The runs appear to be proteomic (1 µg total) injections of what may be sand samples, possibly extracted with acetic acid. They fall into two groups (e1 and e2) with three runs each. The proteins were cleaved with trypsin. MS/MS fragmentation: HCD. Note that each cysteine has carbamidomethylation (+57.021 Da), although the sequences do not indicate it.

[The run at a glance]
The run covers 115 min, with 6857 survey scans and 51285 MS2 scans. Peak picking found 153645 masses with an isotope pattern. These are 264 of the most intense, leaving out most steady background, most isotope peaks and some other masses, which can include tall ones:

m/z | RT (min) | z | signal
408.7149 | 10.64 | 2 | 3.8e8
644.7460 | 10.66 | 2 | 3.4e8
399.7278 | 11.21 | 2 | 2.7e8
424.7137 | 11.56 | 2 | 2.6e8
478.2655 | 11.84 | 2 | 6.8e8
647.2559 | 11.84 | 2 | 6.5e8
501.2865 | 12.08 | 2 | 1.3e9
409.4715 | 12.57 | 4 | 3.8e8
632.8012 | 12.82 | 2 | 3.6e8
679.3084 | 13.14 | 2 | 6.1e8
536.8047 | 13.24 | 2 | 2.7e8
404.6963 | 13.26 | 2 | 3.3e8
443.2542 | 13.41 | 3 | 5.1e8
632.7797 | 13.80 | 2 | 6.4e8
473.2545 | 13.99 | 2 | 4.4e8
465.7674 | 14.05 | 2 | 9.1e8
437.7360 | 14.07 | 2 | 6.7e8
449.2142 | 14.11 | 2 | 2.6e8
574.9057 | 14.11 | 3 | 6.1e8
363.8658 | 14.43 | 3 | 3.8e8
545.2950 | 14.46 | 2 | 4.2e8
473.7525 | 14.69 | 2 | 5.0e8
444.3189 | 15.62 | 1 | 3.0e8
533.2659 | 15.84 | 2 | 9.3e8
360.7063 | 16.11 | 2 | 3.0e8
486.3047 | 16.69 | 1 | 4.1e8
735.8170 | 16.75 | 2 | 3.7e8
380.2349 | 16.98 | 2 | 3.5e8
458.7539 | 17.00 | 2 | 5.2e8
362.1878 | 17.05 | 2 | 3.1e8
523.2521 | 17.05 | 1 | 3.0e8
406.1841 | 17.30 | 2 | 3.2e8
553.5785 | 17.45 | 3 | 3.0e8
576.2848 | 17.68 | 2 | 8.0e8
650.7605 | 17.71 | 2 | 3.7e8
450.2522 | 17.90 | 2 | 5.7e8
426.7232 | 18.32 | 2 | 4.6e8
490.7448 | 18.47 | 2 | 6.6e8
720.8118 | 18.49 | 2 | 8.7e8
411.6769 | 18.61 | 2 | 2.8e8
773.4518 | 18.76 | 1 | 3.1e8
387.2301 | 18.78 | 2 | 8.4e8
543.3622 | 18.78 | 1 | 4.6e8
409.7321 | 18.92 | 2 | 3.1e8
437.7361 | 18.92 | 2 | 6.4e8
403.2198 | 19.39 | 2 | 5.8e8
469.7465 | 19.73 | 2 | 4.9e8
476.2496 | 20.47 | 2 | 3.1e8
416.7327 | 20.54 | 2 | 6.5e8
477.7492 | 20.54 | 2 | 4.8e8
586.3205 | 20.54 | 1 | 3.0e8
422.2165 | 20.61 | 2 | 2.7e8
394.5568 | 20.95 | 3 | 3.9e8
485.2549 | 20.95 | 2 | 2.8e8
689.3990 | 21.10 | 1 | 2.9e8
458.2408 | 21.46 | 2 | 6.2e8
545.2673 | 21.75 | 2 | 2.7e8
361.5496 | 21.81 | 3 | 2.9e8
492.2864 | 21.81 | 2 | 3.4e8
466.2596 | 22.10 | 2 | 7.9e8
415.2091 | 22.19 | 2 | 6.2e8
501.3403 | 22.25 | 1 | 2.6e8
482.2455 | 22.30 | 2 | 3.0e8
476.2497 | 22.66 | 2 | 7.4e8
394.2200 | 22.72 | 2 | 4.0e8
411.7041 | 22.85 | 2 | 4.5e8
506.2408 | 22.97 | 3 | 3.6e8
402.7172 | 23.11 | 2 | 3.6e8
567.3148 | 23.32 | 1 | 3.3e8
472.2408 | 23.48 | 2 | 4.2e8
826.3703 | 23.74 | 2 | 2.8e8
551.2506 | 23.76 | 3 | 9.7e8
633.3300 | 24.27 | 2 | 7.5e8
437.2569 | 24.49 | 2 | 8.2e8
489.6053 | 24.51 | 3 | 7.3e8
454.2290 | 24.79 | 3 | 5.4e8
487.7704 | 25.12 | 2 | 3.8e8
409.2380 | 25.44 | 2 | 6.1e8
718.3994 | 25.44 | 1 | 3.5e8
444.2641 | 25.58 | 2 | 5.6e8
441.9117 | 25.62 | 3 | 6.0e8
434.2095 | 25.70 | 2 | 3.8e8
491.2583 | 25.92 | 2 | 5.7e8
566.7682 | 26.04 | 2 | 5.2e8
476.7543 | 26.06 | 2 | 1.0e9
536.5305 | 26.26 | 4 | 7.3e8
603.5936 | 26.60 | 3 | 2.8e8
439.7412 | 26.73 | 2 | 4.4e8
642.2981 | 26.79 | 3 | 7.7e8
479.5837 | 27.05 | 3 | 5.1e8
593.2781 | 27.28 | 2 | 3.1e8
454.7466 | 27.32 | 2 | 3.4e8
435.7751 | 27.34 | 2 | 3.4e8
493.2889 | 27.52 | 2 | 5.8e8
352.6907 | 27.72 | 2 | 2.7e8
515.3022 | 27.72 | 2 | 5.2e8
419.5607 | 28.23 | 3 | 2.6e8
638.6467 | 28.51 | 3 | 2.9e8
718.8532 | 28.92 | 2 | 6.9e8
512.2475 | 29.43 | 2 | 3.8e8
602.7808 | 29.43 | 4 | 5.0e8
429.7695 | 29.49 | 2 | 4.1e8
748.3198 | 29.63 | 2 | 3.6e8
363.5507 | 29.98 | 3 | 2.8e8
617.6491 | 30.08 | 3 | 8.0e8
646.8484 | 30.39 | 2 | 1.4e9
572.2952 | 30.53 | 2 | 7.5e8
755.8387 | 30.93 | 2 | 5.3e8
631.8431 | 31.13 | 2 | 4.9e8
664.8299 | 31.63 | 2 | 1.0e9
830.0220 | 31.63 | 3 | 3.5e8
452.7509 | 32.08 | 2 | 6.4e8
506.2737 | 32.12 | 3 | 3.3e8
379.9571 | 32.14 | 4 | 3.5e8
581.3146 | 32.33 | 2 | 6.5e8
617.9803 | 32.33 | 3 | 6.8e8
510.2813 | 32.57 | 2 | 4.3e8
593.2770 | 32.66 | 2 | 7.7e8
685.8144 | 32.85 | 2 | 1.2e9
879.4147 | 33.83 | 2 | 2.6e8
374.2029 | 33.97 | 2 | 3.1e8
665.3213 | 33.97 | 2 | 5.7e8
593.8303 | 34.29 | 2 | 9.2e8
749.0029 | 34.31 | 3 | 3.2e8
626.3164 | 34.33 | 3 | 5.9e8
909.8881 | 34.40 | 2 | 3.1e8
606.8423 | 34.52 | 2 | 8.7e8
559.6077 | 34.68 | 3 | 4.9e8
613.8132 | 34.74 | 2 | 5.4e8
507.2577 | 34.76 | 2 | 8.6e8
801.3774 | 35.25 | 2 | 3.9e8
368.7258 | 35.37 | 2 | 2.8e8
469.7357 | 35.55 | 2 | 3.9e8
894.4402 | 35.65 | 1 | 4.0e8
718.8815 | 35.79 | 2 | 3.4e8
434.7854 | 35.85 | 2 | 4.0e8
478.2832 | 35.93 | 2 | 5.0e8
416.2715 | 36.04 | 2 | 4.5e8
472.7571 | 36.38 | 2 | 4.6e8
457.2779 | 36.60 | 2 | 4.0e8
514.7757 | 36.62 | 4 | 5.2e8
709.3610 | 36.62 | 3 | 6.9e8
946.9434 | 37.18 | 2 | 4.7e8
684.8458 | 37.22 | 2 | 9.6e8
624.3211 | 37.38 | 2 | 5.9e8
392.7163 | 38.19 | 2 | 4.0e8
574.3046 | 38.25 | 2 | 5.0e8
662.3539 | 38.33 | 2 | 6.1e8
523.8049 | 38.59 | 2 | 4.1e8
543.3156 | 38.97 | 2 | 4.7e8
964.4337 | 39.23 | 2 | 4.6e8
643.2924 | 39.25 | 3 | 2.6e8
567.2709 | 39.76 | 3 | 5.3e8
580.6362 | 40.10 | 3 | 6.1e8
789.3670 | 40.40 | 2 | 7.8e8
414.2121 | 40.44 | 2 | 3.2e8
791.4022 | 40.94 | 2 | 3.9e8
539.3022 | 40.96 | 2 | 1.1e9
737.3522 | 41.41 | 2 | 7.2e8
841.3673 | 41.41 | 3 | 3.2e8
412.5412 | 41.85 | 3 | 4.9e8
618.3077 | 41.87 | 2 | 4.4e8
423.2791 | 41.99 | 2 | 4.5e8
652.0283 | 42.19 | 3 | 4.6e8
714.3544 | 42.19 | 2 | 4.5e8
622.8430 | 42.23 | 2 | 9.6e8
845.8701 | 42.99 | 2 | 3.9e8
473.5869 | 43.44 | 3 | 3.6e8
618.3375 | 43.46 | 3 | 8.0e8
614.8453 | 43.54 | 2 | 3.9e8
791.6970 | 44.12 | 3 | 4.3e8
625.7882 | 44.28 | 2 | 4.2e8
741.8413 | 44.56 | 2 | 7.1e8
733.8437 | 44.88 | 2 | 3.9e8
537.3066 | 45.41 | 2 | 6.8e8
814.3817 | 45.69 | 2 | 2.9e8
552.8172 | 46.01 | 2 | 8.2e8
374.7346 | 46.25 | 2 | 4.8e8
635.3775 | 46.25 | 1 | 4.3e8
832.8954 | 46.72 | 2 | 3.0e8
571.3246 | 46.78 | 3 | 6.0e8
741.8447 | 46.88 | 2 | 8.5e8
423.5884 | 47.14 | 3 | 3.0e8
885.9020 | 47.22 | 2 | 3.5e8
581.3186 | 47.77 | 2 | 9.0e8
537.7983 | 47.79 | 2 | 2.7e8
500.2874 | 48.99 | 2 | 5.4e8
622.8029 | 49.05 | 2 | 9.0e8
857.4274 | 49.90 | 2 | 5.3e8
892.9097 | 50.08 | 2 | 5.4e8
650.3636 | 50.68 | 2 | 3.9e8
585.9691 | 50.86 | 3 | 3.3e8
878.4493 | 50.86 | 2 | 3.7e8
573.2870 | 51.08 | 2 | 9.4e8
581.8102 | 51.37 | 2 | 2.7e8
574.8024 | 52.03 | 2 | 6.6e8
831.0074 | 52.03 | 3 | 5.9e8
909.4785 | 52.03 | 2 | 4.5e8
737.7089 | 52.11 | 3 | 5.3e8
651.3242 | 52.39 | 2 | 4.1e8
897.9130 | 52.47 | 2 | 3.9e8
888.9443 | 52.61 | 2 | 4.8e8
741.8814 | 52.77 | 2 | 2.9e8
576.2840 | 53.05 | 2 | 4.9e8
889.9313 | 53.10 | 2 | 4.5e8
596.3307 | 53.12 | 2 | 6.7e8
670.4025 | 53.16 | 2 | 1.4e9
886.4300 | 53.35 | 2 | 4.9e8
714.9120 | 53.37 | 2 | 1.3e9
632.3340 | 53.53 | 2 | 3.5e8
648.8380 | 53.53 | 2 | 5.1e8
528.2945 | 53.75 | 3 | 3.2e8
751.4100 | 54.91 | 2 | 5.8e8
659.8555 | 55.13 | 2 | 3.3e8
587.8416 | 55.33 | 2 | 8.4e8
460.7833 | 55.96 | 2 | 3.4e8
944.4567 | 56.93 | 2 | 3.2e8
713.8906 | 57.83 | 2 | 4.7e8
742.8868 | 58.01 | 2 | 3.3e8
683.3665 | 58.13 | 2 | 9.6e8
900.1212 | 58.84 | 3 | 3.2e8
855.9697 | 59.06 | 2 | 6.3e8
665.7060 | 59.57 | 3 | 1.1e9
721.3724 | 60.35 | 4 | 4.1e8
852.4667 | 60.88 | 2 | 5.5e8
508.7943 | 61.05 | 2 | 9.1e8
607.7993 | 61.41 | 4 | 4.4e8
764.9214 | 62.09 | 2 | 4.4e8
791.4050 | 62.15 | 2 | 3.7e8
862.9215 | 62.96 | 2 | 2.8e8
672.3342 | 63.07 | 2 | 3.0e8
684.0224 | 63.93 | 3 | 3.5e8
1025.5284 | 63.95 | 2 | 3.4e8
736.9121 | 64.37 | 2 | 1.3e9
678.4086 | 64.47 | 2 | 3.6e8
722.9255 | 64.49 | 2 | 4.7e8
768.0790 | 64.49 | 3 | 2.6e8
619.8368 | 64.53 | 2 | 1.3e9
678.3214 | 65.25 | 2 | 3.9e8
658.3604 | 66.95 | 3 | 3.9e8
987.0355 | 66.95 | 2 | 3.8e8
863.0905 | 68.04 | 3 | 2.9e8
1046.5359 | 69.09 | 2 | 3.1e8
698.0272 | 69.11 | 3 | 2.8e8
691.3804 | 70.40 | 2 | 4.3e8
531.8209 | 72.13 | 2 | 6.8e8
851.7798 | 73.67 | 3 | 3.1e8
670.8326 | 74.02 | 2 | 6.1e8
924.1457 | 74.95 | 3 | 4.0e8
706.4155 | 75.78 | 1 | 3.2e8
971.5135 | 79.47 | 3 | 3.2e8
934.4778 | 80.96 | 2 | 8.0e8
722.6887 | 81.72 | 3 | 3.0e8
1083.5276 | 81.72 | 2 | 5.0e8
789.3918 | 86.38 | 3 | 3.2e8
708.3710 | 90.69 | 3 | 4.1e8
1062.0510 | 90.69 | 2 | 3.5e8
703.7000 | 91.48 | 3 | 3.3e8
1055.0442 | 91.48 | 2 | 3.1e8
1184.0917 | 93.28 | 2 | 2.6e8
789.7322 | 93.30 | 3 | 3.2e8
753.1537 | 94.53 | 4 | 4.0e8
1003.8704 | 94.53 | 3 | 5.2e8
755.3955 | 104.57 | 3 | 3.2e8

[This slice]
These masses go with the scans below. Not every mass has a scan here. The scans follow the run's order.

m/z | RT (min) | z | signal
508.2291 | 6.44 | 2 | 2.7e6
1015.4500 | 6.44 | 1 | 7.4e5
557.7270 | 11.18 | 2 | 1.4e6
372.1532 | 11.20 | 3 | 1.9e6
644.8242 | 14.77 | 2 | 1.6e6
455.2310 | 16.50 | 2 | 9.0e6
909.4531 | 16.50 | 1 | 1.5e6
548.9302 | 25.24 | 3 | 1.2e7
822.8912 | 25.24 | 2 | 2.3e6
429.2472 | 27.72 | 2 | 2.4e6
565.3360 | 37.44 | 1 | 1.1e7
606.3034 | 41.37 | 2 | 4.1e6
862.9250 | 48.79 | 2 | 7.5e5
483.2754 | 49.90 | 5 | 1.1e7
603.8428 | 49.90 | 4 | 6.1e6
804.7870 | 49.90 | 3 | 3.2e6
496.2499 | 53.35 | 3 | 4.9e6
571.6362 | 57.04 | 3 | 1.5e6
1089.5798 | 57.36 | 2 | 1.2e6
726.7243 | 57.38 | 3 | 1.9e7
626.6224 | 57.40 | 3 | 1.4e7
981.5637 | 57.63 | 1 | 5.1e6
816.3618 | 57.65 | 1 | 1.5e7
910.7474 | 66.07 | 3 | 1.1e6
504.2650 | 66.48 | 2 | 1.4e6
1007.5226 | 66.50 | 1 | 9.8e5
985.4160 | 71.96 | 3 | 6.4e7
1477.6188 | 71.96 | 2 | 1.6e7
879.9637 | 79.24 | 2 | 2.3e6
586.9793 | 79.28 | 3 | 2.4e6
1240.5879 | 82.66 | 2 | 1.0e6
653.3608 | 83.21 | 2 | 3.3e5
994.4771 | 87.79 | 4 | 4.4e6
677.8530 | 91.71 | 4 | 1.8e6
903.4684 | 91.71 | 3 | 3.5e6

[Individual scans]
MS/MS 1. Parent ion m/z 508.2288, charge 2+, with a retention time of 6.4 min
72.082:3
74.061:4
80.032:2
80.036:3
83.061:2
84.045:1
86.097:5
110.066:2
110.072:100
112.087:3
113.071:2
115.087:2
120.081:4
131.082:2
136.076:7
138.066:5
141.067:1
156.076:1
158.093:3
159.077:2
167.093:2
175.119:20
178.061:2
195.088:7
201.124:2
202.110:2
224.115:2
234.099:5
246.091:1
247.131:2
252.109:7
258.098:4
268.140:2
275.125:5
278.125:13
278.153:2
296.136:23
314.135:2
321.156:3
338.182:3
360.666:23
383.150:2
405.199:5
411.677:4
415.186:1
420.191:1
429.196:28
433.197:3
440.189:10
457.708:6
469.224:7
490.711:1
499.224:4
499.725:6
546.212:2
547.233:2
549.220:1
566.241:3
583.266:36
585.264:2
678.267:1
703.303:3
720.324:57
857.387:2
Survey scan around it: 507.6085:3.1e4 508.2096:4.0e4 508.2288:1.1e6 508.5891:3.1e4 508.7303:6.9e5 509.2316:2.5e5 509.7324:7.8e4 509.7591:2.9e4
Interpreted peaks: 74.06 (a1) | 110.07 (imm(H)) | 112.09 (imm(R-NH3)) | 131.08 (a2) | 136.08 (imm(Y)) | 141.07 (b2-H2O) | 158.09 (y1-NH3) | 159.08 (b2) | 167.09 (internal-GH-CO) | 175.12 (y1) | 195.09 (internal-GH) | 224.12 (internal-HN-CO) | 246.09 (internal-NM) | 247.13 (internal-HH-CO) | 252.11 (internal-HN) | 268.14 (a3) | 275.13 (internal-HH) | 278.13 (b3-H2O) | 296.14 (b3) | 321.16 (y2-NH3) | 338.18 (y2) | 360.67 (y5++) | 383.15 (internal-HNM) | 405.20 (a4) | 415.19 (b4-H2O) | 429.20 (y6++) | 433.20 (b4) | 457.71 (y7++) | 469.22 (y3) | 499.22 (precursor-H2O++) | 499.73 (precursor-NH3++) | 546.21 (internal-HNMY) | 547.23 (b5) | 566.24 (y4-NH3) | 583.27 (y4) | 703.30 (y5-NH3) | 720.32 (y5) | 857.39 (y6)
Rank 1: TGHHNMYR
Posterior probability: 99%

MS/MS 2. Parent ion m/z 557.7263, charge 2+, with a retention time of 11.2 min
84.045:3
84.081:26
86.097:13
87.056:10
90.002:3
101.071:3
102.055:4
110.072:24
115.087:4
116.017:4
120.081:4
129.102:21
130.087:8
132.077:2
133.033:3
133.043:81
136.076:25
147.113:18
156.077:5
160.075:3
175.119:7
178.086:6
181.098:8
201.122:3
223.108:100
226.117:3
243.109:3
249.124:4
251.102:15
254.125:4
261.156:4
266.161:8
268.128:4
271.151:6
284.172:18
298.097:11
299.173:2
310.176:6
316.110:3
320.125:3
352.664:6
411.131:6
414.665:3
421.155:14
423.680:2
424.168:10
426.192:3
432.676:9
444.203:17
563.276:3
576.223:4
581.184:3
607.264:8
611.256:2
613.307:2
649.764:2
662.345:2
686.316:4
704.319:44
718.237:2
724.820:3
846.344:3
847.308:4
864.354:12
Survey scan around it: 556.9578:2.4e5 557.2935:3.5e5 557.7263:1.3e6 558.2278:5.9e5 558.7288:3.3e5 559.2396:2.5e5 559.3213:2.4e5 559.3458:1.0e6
Interpreted peaks: 84.08 (imm(K-NH3)) | 110.07 (imm(H)) | 129.10 (y1-H2O) | 130.09 (y1-NH3) | 133.04 (imm(C(cam))) | 136.08 (imm(Y)) | 147.11 (y1) | 223.11 (a2) | 251.10 (b2) | 266.16 (y2-H2O) | 284.17 (y2) | 298.10 (internal-CH) | 352.66 (y5++) | 411.13 (b3) | 421.16 (internal-YCP) | 424.17 (y6-NH3++) | 426.19 (y3-H2O) | 432.68 (y6++) | 444.20 (y3) | 581.18 (internal-CPYC) | 607.26 (y4) | 704.32 (y5) | 847.31 (y6-NH3) | 864.35 (y6)
Rank 1: SYCPYCHK
Posterior probability: 99%

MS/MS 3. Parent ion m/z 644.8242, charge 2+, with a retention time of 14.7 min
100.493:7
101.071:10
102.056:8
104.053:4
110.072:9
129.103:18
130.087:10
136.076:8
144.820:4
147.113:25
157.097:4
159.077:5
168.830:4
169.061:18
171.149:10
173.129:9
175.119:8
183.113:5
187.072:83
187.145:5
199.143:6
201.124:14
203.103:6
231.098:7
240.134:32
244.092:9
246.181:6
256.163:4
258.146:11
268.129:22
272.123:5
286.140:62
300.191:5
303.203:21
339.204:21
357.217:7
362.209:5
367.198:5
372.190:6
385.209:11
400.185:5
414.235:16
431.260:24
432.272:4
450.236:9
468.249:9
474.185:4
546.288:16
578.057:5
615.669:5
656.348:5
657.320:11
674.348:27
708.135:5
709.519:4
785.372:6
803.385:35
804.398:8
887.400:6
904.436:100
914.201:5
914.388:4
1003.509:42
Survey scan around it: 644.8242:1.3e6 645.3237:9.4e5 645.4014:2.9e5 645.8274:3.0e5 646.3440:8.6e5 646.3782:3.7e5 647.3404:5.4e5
Interpreted peaks: 101.07 (imm(Q)) | 102.06 (a1) | 129.10 (y1-H2O) | 130.09 (y1-NH3) | 147.11 (y1) | 157.10 (internal-GV) | 159.08 (a2) | 169.06 (b2-H2O) | 171.15 (internal-VV-CO) | 173.13 (internal-VT-CO) | 183.11 (internal-VT-H2O) | 187.07 (b2) | 199.14 (internal-VV) | 201.12 (internal-VT) | 203.10 (internal-TE-CO) | 231.10 (internal-TE) | 244.09 (internal-QD) | 246.18 (y2) | 256.16 (internal-GVV) | 258.15 (a3) | 268.13 (b3-H2O) | 286.14 (b3) | 300.19 (internal-VVT) | 303.20 (y3) | 367.20 (b4-H2O) | 385.21 (b4) | 400.19 (internal-DQGV) | 414.24 (y4-NH3) | 431.26 (y4) | 468.25 (b5-H2O) | 474.19 (internal-TEQD) | 546.29 (y5) | 657.32 (y6-NH3) | 674.35 (y6) | 785.37 (y7-H2O) | 803.39 (y7) | 904.44 (y8) | 1003.51 (y9)
Rank 1: EGVVTEQDQGVK
Posterior probability: 99%

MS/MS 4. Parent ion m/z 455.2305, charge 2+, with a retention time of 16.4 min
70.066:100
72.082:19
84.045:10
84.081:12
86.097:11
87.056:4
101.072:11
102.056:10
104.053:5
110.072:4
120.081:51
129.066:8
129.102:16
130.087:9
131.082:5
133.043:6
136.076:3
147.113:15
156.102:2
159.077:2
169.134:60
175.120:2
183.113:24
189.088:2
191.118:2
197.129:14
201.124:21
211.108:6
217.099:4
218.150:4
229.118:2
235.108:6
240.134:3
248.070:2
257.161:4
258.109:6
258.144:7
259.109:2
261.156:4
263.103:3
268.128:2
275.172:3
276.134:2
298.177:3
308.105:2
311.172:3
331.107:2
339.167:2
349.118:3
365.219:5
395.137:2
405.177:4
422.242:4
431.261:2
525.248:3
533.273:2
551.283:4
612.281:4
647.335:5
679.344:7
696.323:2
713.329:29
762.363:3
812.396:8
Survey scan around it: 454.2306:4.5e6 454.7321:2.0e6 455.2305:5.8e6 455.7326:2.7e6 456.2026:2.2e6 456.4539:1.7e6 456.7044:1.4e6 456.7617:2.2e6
Interpreted peaks: 70.07 (imm(P)) | 72.08 (imm(V)) | 84.08 (imm(K-NH3)) | 120.08 (imm(F)) | 129.10 (y1-H2O) | 130.09 (y1-NH3) | 133.04 (imm(C(cam))) | 147.11 (y1) | 169.13 (a2) | 189.09 (internal-TS) | 197.13 (b2) | 201.12 (y2-NH3) | 218.15 (y2) | 248.07 (internal-SC) | 298.18 (b3) | 308.11 (internal-CF) | 331.11 (internal-TSC-H2O) | 349.12 (internal-TSC) | 365.22 (y3) | 395.14 (internal-SCF) | 525.25 (y4) | 612.28 (y5) | 713.33 (y6) | 812.40 (y7)
Rank 1: PVTSCFAK
Posterior probability: 99%

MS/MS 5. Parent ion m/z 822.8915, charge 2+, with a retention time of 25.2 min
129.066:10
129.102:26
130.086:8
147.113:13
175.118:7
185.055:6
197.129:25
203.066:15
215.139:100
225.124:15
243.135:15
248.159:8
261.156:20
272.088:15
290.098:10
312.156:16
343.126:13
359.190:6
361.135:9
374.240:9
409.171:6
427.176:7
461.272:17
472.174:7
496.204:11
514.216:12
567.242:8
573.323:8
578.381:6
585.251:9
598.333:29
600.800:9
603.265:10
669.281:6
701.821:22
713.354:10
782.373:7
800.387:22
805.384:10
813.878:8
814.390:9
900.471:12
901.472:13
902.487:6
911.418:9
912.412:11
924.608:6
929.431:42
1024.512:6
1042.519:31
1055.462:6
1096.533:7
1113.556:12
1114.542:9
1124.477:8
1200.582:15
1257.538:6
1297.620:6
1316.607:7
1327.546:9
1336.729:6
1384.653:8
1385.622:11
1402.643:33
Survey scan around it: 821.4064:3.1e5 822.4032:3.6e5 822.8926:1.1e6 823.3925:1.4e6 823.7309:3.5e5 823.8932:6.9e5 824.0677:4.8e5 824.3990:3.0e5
Interpreted peaks: 129.10 (y1-H2O) | 130.09 (y1-NH3) | 147.11 (y1) | 185.06 (internal-SD-H2O) | 203.07 (internal-SD) | 215.14 (a2) | 225.12 (b2-H2O) | 243.14 (b2) | 261.16 (y2) | 272.09 (internal-SDS-H2O) | 290.10 (internal-SDS) | 312.16 (b3-H2O) | 361.14 (internal-SDSA) | 374.24 (y3) | 427.18 (b4-H2O) | 461.27 (y4) | 514.22 (b5-H2O) | 585.25 (b6-H2O) | 598.33 (y5) | 600.80 (y11++) | 603.27 (b6) | 701.82 (y13++) | 713.35 (y6) | 782.37 (y7-H2O) | 800.39 (y7) | 813.88 (precursor-H2O++) | 814.39 (precursor-NH3++) | 911.42 (y8-H2O) | 912.41 (y8-NH3) | 929.43 (y8) | 1024.51 (y9-H2O) | 1042.52 (y9) | 1096.53 (y10-NH3) | 1113.56 (y10) | 1200.58 (y11) | 1297.62 (y12-H2O) | 1384.65 (y13-H2O) | 1385.62 (y13-NH3) | 1402.64 (y13)
Rank 1: EISDSALESDHSINK
Posterior probability: 99%

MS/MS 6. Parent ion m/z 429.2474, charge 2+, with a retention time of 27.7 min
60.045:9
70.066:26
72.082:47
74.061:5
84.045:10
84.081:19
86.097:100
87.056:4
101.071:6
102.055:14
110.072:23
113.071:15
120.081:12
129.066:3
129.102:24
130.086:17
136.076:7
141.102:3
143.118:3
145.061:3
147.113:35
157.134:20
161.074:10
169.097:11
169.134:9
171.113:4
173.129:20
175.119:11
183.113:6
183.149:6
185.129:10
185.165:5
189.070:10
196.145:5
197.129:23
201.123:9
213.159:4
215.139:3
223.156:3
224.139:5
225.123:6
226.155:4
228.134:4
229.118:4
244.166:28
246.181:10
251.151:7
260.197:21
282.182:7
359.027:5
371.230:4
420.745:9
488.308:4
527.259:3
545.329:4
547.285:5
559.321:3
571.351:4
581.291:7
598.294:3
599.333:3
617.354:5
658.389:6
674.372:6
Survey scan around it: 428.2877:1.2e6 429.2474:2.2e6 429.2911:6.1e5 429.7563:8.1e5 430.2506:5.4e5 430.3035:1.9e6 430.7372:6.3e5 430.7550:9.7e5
Interpreted peaks: 84.05 (imm(E-H2O)) | 84.08 (imm(K-NH3)) | 86.10 (imm(L/I)) | 102.06 (imm(E)) | 110.07 (imm(H)) | 120.08 (imm(F)) | 129.10 (y1-H2O) | 130.09 (y1-NH3) | 147.11 (y1) | 223.16 (a2) | 251.15 (b2) | 260.20 (y2) | 527.26 (b4) | 598.29 (b5)
Rank 1: HLEFAIK
Posterior probability: 95%

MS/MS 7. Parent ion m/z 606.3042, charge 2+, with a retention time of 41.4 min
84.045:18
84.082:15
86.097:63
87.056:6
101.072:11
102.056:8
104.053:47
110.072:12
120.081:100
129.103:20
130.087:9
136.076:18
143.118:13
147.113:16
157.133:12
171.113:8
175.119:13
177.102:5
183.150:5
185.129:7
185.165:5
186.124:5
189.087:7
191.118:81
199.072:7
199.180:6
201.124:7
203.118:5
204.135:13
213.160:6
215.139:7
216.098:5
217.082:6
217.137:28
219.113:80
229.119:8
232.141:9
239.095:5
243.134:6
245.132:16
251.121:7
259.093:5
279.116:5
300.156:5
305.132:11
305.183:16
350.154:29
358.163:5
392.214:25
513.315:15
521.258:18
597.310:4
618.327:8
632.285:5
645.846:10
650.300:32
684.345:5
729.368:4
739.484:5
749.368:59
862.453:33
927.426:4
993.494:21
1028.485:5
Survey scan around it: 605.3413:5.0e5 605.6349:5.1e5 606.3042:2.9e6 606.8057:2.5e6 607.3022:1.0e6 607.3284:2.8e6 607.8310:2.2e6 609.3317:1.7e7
Interpreted peaks: 84.05 (imm(E-H2O)) | 84.08 (imm(K-NH3)) | 86.10 (imm(L/I)) | 102.06 (imm(E)) | 104.05 (imm(M)) | 120.08 (imm(F)) | 129.10 (y1-H2O) | 130.09 (y1-NH3) | 147.11 (y1) | 185.17 (internal-LV-CO) | 186.12 (y2-H2O) | 189.09 (internal-ST) | 191.12 (a2) | 199.07 (internal-ES-H2O) | 201.12 (internal-VE-CO) | 204.14 (y2) | 213.16 (internal-LV) | 217.08 (internal-ES) | 217.14 (internal-ML-CO) | 219.11 (b2) | 229.12 (internal-VE) | 245.13 (internal-ML) | 251.12 (internal-FM-CO) | 259.09 (internal-EE) | 279.12 (internal-FM) | 305.18 (y3) | 350.15 (b3) | 358.16 (internal-VEE) | 392.21 (y4) | 521.26 (y5) | 632.29 (y6-H2O) | 650.30 (y6) | 749.37 (y7) | 862.45 (y8) | 993.49 (y9)
Rank 1: AFMLVEESTGK
Posterior probability: 99%

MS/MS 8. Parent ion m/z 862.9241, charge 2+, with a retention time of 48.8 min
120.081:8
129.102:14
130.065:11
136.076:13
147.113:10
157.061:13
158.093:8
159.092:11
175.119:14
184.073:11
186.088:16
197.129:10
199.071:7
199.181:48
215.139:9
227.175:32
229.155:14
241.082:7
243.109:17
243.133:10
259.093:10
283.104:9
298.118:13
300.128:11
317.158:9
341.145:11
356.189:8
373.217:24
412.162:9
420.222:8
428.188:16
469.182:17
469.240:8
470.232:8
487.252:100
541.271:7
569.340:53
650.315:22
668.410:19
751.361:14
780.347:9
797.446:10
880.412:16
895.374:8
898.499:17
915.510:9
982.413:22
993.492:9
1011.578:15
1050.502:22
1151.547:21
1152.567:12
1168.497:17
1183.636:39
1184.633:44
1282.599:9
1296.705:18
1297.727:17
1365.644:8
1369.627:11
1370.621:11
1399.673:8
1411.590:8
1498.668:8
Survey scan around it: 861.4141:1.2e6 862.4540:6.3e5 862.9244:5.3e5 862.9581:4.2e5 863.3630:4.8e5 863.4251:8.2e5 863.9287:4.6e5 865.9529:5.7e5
Interpreted peaks: 129.10 (y1-H2O) | 136.08 (imm(Y)) | 147.11 (y1) | 199.18 (a2) | 227.18 (b2) | 341.15 (internal-PNE) | 469.24 (y4-H2O) | 487.25 (y4) | 650.32 (y5) | 751.36 (y6) | 880.41 (y7) | 993.49 (y8) | 1050.50 (y9) | 1151.55 (y10) | 1282.60 (y11) | 1369.63 (y12) | 1370.62 (y12 isotope) | 1498.67 (y13)
Rank 1: LLESMTGLETYPNEK
Posterior probability: 99%

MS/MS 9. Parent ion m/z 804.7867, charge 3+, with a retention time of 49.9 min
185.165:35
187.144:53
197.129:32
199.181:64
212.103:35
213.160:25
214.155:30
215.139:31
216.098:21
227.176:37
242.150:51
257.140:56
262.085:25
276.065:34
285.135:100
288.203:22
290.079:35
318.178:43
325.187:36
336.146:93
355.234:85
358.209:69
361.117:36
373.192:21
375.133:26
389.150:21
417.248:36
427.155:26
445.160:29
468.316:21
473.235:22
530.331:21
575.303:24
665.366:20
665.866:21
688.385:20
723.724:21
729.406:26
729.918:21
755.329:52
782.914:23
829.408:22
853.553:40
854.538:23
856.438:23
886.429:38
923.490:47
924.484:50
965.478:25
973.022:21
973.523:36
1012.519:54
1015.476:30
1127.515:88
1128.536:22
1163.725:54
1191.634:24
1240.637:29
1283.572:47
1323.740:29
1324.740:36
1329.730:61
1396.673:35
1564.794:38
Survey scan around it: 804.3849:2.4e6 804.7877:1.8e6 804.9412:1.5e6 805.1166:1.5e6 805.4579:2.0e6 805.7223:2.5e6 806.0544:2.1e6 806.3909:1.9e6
Interpreted peaks: 199.18 (a2) | 227.18 (b2) | 355.23 (b3) | 468.32 (b4) | 665.37 (y11++) | 665.87 (y11++ isotope) | 729.41 (y12++) | 923.49 (y15++) | 973.02 (y16++) | 973.52 (y8-NH3) | 1329.73 (y11)
Rank 1: LLQLVCDIKPELHHNLTLQK
Posterior probability: 90%
Likely co-fragmented peptide: VICYFAAVGASQQEGGAEVDPNK (3+, m/z 804.05): 213.16 (b2) | 358.21 (y3) | 373.19 (b3) | 473.24 (y4) | 829.41 (y8) | 886.43 (y9) | 1015.48 (y10)

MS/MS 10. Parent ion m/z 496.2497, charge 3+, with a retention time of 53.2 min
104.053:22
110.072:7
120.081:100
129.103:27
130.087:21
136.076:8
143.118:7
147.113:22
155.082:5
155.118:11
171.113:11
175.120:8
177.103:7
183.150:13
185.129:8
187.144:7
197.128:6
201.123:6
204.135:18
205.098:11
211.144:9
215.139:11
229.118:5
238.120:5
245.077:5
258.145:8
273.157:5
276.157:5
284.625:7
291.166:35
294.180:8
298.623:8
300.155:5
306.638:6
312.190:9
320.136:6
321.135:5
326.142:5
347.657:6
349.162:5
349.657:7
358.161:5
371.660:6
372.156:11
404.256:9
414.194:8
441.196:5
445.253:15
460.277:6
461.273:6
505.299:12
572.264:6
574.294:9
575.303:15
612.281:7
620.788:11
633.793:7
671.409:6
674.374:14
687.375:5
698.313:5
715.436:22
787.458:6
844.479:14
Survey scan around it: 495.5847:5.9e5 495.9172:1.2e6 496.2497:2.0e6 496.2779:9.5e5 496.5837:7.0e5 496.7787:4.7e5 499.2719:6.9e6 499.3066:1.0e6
Interpreted peaks: nothing assigned
Rank 1: no reliable match
Some peaks fit a peptide that may have been co-isolated: FGLVDALEK (2+, m/z 496.28): 147.11 (y1) | 205.10 (b2) | 276.16 (y2) | 460.28 (y4) | 575.30 (y5) | 674.37 (y6) | 787.46 (y7) | 844.48 (y8)

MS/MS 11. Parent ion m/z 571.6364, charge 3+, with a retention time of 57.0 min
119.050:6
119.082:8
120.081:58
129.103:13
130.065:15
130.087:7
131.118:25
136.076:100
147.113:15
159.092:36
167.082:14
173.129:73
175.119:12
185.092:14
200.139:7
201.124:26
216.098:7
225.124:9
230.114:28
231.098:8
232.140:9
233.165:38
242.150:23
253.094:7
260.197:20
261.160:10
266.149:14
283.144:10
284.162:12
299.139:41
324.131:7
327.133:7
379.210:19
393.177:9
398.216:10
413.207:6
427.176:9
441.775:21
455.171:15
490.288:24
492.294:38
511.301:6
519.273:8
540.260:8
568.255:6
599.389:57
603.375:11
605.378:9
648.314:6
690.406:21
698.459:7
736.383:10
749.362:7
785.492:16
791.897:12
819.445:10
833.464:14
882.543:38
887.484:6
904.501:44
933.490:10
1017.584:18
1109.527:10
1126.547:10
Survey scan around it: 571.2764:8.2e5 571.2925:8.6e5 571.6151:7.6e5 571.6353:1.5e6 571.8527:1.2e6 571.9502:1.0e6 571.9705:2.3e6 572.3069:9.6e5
Interpreted peaks: 120.08 (imm(F)) | 175.12 (y1) | 225.12 (b2-NH3) | 232.14 (y2) | 242.15 (b2) | 324.13 (internal-ADH) | 379.21 (y3) | 455.17 (internal-MADH) | 492.29 (y4) | 605.38 (y5) | 736.38 (y13++) | 791.90 (y14-NH3++) | 833.46 (y7) | 904.50 (y8) | 1017.58 (y9)
Rank 1: LQMADHIANNILFGR
Posterior probability: 99%
Likely co-fragmented peptide: LFPSVPIITR (2+, m/z 571.85): 261.16 (b2) | 599.39 (y5) | 698.46 (y6) | 785.49 (y7) | 882.54 (y8)

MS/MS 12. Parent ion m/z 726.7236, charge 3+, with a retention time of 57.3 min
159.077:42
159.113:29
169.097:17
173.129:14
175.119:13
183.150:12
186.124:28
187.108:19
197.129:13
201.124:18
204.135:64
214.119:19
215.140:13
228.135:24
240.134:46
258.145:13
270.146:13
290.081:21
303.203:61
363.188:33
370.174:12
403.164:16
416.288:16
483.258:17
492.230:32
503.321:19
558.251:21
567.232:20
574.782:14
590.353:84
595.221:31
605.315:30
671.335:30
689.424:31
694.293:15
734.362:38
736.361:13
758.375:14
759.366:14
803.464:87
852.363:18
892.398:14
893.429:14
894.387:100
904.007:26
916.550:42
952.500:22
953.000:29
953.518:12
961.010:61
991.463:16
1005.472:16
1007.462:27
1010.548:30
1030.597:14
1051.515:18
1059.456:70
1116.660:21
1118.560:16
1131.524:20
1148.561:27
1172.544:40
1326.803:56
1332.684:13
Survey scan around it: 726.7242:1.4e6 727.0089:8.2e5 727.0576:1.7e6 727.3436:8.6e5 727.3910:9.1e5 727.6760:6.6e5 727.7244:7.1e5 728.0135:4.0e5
Interpreted peaks: 159.08 (b2) | 173.13 (internal-LS-CO) | 186.12 (y2-H2O) | 187.11 (y2-NH3) | 201.12 (internal-LS) | 204.14 (y2) | 214.12 (internal-NV) | 228.14 (internal-IN) | 240.13 (b3-H2O) | 258.15 (b3) | 303.20 (y3) | 416.29 (y4) | 503.32 (y5) | 590.35 (y6) | 689.42 (y7) | 803.46 (y8) | 852.36 (b8) | 916.55 (y9) | 952.50 (y18-NH3++) | 953.00 (y18-NH3++ isotope) | 961.01 (y18++) | 1010.55 (y19++) | 1116.66 (y11) | 1131.52 (b11-H2O) | 1326.80 (y13)
Rank 1: ASVDNNNHPLSIINVSSIVGK
Posterior probability: 99%

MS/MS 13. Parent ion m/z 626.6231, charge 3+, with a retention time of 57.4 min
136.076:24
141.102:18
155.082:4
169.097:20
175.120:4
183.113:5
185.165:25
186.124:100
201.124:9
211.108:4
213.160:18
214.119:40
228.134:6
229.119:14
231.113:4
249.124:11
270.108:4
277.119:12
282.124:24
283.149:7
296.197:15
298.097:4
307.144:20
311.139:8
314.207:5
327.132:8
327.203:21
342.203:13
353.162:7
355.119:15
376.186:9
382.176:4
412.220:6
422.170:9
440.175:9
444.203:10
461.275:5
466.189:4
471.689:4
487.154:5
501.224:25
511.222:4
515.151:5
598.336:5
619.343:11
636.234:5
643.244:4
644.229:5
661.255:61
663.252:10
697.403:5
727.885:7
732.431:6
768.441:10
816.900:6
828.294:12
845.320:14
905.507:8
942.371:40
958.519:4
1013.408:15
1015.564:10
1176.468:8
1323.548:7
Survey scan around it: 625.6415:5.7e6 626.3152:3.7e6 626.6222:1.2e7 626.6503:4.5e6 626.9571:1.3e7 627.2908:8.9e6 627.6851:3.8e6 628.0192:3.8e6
Interpreted peaks: nothing assigned
Rank 1: no reliable match

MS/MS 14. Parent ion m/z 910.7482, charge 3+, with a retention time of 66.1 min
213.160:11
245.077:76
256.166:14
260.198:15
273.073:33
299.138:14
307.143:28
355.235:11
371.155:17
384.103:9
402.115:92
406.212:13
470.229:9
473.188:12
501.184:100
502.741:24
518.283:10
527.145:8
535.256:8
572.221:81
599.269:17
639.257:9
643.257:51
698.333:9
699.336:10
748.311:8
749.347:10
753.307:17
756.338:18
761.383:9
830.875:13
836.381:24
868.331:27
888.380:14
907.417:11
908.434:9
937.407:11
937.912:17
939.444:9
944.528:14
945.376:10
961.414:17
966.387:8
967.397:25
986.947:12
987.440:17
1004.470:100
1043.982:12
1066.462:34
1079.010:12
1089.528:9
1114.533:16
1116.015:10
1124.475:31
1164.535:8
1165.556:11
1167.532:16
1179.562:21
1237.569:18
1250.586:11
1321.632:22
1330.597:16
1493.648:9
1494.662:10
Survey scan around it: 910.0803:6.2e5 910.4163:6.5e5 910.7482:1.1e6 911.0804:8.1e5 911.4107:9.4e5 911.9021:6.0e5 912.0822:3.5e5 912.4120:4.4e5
Interpreted peaks: 213.16 (b2) | 307.14 (y2) | 371.16 (internal-PASD) | 406.21 (y3) | 502.74 (y9++) | 535.26 (y4) | 599.27 (internal-PASDVE) | 749.35 (y6) | 836.38 (y7) | 907.42 (y8) | 961.41 (b8) | 987.44 (y9-NH3) | 1004.47 (y9) | 1124.48 (b9) | 1167.53 (y10) | 1237.57 (b10) | 1330.60 (y11) | 1493.65 (y12) | 1494.66 (y12 isotope)
Rank 1: IVDEMCVNYIYYYPASDVEVCK
Posterior probability: 99%

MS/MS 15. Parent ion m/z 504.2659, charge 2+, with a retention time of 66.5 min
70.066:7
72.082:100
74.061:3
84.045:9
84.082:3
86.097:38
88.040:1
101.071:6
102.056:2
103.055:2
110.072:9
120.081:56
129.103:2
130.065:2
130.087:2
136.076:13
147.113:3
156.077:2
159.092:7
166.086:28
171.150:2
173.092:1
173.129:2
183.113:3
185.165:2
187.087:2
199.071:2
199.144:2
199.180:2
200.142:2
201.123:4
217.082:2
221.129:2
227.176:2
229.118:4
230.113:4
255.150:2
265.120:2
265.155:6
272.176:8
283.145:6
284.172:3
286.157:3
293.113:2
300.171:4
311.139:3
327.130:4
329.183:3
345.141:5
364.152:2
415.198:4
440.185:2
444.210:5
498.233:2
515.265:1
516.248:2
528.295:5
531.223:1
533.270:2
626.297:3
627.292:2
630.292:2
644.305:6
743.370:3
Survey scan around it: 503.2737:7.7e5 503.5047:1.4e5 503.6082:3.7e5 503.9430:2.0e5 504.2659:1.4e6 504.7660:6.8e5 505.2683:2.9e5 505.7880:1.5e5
Interpreted peaks: 72.08 (imm(V)) | 74.06 (imm(T)) | 84.05 (imm(Q-NH3)) | 86.10 (imm(L/I)) | 88.04 (imm(D)) | 101.07 (imm(Q)) | 120.08 (imm(F)) | 159.09 (imm(W)) | 166.09 (y1) | 171.15 (internal-VV-CO) | 199.07 (internal-DT-H2O) | 199.14 (internal-VV) | 201.12 (internal-ID-CO) | 217.08 (internal-DT) | 229.12 (internal-ID) | 230.11 (internal-TQ) | 265.16 (y2) | 272.18 (a2) | 300.17 (b2) | 327.13 (internal-DTQ-H2O) | 329.18 (internal-TQV) | 345.14 (internal-DTQ) | 415.20 (b3) | 444.21 (internal-DTQV) | 498.23 (b4-H2O) | 516.25 (b4) | 626.30 (b5-H2O) | 644.31 (b5) | 743.37 (b6)
Rank 1: WIDTQVVF
Posterior probability: 99%

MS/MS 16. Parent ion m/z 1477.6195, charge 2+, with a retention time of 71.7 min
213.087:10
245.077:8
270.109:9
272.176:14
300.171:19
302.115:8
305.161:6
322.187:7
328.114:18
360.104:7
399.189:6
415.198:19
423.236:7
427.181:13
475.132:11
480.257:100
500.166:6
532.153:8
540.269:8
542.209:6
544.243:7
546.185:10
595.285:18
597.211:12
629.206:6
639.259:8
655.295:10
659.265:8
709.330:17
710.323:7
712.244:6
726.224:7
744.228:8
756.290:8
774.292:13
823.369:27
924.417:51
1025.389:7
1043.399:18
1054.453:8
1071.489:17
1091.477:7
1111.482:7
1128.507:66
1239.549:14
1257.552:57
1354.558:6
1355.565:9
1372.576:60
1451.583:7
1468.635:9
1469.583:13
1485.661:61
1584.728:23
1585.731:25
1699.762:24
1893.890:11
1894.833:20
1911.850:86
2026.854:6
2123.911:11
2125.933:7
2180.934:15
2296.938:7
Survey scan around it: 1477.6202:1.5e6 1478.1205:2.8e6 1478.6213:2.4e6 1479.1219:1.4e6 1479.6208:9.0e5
Interpreted peaks: 213.09 (internal-PD) | 245.08 (internal-DE) | 270.11 (internal-DGP) | 272.18 (a2) | 300.17 (b2) | 302.12 (internal-WD) | 305.16 (y2-NH3) | 322.19 (y2) | 328.11 (internal-DPD) | 360.10 (internal-DED) | 415.20 (b3) | 423.24 (y3) | 427.18 (internal-PDDV) | 475.13 (internal-DEDD) | 480.26 (y4) | 540.27 (internal-PDDVL) | 544.24 (b4) | 546.19 (internal-WDED) | 595.29 (y5) | 639.26 (internal-PDPDDV) | 655.30 (internal-PDDVLD) | 659.27 (b5) | 709.33 (y6) | 756.29 (b6-H2O) | 774.29 (b6) | 823.37 (y7) | 924.42 (y8) | 1025.39 (b9-H2O) | 1043.40 (b9) | 1054.45 (y9-NH3) | 1071.49 (y9) | 1111.48 (y10-NH3) | 1128.51 (y10) | 1239.55 (y11-H2O) | 1257.55 (y11) | 1354.56 (y12-H2O) | 1355.57 (y12-NH3) | 1372.58 (y12) | 1469.58 (b13) | 1485.66 (y13) | 1584.73 (y14) | 1585.73 (y14 isotope) | 1699.76 (y15) | 1894.83 (y17-NH3) | 1911.85 (y17) | 2026.85 (y18) | 2123.91 (y19) | 2180.93 (y20)
Rank 1: LWDEDDGPDPDDVLDEGFTNNDGTFR
Posterior probability: 99%

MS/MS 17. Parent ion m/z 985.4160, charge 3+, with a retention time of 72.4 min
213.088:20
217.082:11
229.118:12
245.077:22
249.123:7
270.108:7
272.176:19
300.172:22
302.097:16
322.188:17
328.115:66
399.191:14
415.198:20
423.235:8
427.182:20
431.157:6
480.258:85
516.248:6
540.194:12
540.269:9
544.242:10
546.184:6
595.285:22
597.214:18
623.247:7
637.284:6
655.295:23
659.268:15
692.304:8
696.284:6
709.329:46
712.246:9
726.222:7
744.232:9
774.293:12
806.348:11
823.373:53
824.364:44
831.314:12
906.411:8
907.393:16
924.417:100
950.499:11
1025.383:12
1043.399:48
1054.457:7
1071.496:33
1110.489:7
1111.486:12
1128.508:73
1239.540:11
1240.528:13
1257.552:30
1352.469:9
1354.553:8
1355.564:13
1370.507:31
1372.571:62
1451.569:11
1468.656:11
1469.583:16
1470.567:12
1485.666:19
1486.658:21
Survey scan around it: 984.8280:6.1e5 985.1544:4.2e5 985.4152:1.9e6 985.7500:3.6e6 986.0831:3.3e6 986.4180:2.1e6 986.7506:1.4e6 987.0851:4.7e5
The same neutral mass as scan 16, at another charge. Shared peaks include that scan's y6, y7, y8, y9, y10, y11, y12 and y13.
Interpreted peaks: 213.09 (internal-PD) | 217.08 (internal-DE-CO) | 229.12 (internal-LD) | 245.08 (internal-DE) | 249.12 (internal-FT) | 270.11 (internal-DGP) | 272.18 (a2) | 300.17 (b2) | 302.10 (internal-DEG) | 322.19 (y2) | 328.12 (internal-DPD) | 415.20 (b3) | 423.24 (y3) | 427.18 (internal-PDDV) | 431.16 (internal-WDE) | 480.26 (y4) | 516.25 (a4) | 540.19 (internal-PDPDD) | 540.27 (internal-PDDVL) | 544.24 (b4) | 546.18 (internal-WDED) | 595.29 (y5) | 655.30 (internal-PDDVLD) | 659.27 (b5) | 692.30 (y6-NH3) | 709.33 (y6) | 774.29 (b6) | 806.35 (y7-NH3) | 823.37 (y7) | 831.31 (b7) | 906.41 (y8-H2O) | 907.39 (y8-NH3) | 924.42 (y8) | 1025.38 (b9-H2O) | 1043.40 (b9) | 1054.46 (y9-NH3) | 1071.50 (y9) | 1111.49 (y10-NH3) | 1128.51 (y10) | 1239.54 (y11-H2O) | 1240.53 (y11-NH3) | 1257.55 (y11) | 1355.56 (y12-NH3) | 1370.51 (b12) | 1372.57 (y12) | 1451.57 (b13-H2O) | 1469.58 (b13) | 1485.67 (y13) | 1486.66 (y13 isotope)
Rank 1: LWDEDDGPDPDDVLDEGFTNNDGTFR
Posterior probability: 99%

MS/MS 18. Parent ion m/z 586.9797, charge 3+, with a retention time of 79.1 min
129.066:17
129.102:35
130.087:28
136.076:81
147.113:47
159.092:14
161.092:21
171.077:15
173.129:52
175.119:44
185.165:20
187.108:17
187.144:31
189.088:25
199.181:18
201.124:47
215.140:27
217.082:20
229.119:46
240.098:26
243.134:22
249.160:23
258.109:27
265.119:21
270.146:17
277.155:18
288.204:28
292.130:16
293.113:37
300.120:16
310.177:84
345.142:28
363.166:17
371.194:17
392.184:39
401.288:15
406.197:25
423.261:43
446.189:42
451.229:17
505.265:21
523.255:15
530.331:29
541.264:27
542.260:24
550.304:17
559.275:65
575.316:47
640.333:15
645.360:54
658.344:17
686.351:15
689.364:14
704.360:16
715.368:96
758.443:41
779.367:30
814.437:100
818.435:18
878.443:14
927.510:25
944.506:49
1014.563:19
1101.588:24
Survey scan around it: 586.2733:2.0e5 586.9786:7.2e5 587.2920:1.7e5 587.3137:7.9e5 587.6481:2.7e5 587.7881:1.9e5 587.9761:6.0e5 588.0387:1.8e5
Interpreted peaks: 129.10 (y1-H2O) | 130.09 (y1-NH3) | 136.08 (imm(Y)) | 147.11 (y1) | 161.09 (a2) | 171.08 (b2-H2O) | 173.13 (internal-SL-CO) | 187.11 (internal-VS) | 189.09 (b2) | 201.12 (internal-SL) | 217.08 (internal-SE) | 229.12 (internal-VE) | 240.10 (internal-EQ-H2O) | 249.16 (internal-YI-CO) | 258.11 (internal-EQ) | 265.12 (internal-EY-CO) | 277.16 (internal-YI) | 293.11 (internal-EY) | 300.12 (b3-H2O) | 310.18 (y2) | 345.14 (internal-SEQ) | 371.19 (internal-EQL) | 392.18 (internal-VEY) | 406.20 (internal-EYI) | 423.26 (y3) | 446.19 (b4) | 505.27 (internal-LVEY) | 541.26 (b5-H2O) | 559.28 (b5) | 640.33 (b6-H2O) | 658.34 (b6) | 715.37 (y5) | 814.44 (y6) | 1101.59 (y9)
Rank 1: TSEQLVSSLVEYIYK
Posterior probability: 99%
Likely co-fragmented peptide: YQALNVEGEIDELLR (3+, m/z 587.97): 175.12 (y1) | 288.20 (y2) | 292.13 (b2) | 363.17 (b3) | 401.29 (y3) | 530.33 (y4) | 645.36 (y5) | 689.36 (b6) | 758.44 (y6) | 944.51 (y8)

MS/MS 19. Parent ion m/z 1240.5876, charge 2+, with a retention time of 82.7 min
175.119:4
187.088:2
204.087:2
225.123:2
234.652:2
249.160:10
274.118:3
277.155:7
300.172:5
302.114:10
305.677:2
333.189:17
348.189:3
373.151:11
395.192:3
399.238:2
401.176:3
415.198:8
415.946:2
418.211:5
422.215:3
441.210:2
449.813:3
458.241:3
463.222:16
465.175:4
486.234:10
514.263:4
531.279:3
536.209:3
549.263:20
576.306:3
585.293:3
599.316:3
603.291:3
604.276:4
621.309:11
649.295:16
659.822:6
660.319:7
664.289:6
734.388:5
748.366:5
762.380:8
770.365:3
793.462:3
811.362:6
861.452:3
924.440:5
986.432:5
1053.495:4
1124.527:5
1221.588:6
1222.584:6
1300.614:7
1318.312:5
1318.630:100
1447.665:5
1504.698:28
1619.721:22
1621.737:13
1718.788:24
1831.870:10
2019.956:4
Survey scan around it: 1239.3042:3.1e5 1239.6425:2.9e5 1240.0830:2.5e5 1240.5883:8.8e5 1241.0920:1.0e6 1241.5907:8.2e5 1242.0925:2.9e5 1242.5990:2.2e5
Interpreted peaks: 175.12 (y1) | 249.16 (a2) | 274.12 (internal-DW-CO) | 277.16 (b2) | 300.17 (internal-WI) | 302.11 (internal-DW) | 333.19 (y3) | 348.19 (b3) | 373.15 (internal-ADW) | 395.19 (internal-EPPA) | 399.24 (internal-WIV) | 415.20 (internal-DWI) | 463.22 (b4) | 486.23 (internal-LADW) | 514.26 (internal-DWIV) | 549.26 (y5) | 649.30 (b5) | 659.82 (y12++) | 660.32 (y12++ isotope) | 664.29 (y6) | 734.39 (a6) | 762.38 (b6) | 811.36 (y7) | 861.45 (b7) | 924.44 (y8) | 1053.50 (y9) | 1124.53 (y10) | 1221.59 (y11) | 1222.58 (y11 isotope) | 1300.61 (y12-H2O) | 1318.63 (y12) | 1447.67 (y13) | 1504.70 (y14) | 1619.72 (y15) | 1718.79 (y16) | 1831.87 (y17)
Rank 1: YLADWIVDGEPPAELFDTDASR
Posterior probability: 99%

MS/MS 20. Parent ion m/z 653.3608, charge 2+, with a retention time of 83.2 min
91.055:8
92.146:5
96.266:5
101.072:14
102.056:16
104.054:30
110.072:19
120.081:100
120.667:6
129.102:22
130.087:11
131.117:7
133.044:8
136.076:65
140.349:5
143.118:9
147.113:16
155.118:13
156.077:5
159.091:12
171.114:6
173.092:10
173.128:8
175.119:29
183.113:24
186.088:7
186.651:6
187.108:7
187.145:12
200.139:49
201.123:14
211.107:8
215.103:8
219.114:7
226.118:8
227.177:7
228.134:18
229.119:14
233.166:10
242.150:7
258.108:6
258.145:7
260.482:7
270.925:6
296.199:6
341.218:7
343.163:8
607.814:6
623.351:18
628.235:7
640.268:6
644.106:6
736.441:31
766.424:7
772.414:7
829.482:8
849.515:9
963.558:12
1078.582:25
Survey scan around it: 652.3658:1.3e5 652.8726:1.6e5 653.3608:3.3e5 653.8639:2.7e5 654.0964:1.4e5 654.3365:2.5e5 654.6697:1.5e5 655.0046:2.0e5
Interpreted peaks: 120.08 (imm(F)) | 175.12 (y1) | 200.14 (a2) | 211.11 (b2-NH3) | 228.13 (b2) | 341.22 (internal-NLL) | 343.16 (b3) | 623.35 (y5) | 736.44 (y6) | 849.52 (y7) | 963.56 (y8) | 1078.58 (y9)
Rank 1: NLDNLLSTFLR
Posterior probability: 99%

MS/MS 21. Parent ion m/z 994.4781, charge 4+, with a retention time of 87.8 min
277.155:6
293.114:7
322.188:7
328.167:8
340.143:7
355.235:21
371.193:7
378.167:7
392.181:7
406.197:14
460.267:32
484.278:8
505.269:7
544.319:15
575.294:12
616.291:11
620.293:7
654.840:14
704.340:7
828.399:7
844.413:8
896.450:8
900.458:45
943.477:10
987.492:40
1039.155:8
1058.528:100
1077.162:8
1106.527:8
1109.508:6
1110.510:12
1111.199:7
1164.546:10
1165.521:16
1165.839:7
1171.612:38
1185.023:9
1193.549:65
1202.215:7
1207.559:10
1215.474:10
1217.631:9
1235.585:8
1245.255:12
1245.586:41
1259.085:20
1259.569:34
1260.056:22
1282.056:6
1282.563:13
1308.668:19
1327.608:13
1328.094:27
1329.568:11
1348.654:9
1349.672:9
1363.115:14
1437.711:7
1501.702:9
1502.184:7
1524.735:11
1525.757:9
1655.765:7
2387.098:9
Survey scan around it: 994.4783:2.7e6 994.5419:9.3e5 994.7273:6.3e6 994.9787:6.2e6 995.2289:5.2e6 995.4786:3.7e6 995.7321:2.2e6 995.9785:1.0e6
Interpreted peaks: 277.16 (internal-LY) | 293.11 (internal-EY) | 322.19 (internal-LAH) | 340.14 (internal-AHM) | 355.24 (b3) | 371.19 (internal-QLE) | 378.17 (internal-YVD) | 392.18 (internal-EYV) | 406.20 (internal-LEY) | 460.27 (y3) | 484.28 (b4) | 505.27 (internal-LEYV) | 575.29 (y4) | 654.84 (y11++) | 704.34 (y5) | 828.40 (y14++) | 844.41 (b7-NH3) | 900.46 (y7) | 987.49 (y8) | 1058.53 (y9) | 1077.16 (y28+++) | 1109.51 (y19++) | 1164.55 (y30+++) | 1171.61 (y10) | 1185.02 (y21-NH3++) | 1193.55 (y21++) | 1207.56 (y31+++) | 1245.26 (y32+++) | 1245.59 (y32+++ isotope) | 1308.67 (y11) | 1327.61 (y23++) | 1363.12 (y24++) | 1437.71 (y12) | 1524.74 (y13)
Rank 1: LQLEYVDLYLAHMPAAFNDDMSEHIASPVEDVWR
Posterior probability: 99%

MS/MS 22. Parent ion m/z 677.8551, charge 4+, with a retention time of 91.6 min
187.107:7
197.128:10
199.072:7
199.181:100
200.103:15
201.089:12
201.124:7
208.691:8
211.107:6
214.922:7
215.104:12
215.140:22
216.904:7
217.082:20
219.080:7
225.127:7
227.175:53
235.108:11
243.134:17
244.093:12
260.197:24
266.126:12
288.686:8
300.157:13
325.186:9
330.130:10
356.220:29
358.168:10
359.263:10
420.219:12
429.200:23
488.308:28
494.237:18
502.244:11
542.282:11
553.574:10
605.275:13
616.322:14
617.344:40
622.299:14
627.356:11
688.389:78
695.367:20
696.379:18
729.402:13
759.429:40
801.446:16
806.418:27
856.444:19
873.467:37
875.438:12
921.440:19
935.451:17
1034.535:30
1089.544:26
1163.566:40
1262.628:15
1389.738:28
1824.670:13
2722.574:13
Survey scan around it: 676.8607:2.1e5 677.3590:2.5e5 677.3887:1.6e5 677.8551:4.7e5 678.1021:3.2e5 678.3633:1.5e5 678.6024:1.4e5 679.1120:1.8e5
Interpreted peaks: 187.11 (internal-DV-CO) | 199.07 (internal-SE-H2O) | 199.18 (a2) | 201.09 (internal-AE) | 215.10 (internal-DV) | 215.14 (internal-IE-CO) | 217.08 (internal-SE) | 219.08 (internal-MS) | 227.18 (b2) | 243.13 (internal-IE) | 244.09 (internal-EN) | 260.20 (y2) | 266.13 (internal-QH) | 300.16 (internal-LDA) | 330.13 (internal-AEE) | 356.22 (b3) | 359.26 (y3) | 429.20 (internal-ELDA) | 488.31 (y4) | 494.24 (internal-HQLD) | 617.34 (y5) | 688.39 (y6) | 695.37 (b12++) | 759.43 (y7) | 856.44 (y8-NH3) | 873.47 (y8) | 1089.54 (y10) | 1389.74 (b12)
Rank 1: LIELDAIQHQLDVMSENAAEEVLK
Posterior probability: 90%

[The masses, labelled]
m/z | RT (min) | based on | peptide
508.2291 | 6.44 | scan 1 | TGHHNMYR
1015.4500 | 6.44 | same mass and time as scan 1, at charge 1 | TGHHNMYR
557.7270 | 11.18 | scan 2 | SYCPYCHK
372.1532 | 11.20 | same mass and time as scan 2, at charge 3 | SYCPYCHK
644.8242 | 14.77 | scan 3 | EGVVTEQDQGVK
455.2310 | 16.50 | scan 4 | PVTSCFAK
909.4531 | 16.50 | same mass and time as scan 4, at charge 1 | PVTSCFAK
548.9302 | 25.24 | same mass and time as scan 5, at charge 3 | EISDSALESDHSINK
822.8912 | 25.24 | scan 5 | EISDSALESDHSINK
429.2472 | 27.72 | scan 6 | HLEFAIK
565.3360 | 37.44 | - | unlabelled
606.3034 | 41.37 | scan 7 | AFMLVEESTGK
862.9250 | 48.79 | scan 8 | LLESMTGLETYPNEK
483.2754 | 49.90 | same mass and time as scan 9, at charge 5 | LLQLVCDIKPELHHNLTLQK
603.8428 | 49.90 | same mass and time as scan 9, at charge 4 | LLQLVCDIKPELHHNLTLQK
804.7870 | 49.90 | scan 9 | LLQLVCDIKPELHHNLTLQK
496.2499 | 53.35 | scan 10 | unlabelled
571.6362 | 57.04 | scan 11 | LQMADHIANNILFGR
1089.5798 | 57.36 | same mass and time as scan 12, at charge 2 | ASVDNNNHPLSIINVSSIVGK
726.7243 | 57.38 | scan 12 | ASVDNNNHPLSIINVSSIVGK
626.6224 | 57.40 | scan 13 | unlabelled
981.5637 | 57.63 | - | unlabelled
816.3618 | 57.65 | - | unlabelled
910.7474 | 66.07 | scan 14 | IVDEMCVNYIYYYPASDVEVCK
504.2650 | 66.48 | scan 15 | WIDTQVVF
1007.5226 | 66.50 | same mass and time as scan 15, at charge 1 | WIDTQVVF
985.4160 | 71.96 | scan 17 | LWDEDDGPDPDDVLDEGFTNNDGTFR
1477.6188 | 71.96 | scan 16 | LWDEDDGPDPDDVLDEGFTNNDGTFR
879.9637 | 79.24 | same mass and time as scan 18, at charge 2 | TSEQLVSSLVEYIYK
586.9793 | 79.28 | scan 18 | TSEQLVSSLVEYIYK
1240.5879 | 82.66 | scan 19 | YLADWIVDGEPPAELFDTDASR
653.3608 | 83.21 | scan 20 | NLDNLLSTFLR
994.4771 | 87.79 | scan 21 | LQLEYVDLYLAHMPAAFNDDMSEHIASPVEDVWR
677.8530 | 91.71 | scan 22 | LIELDAIQHQLDVMSENAAEEVLK
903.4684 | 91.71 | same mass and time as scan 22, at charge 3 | LIELDAIQHQLDVMSENAAEEVLK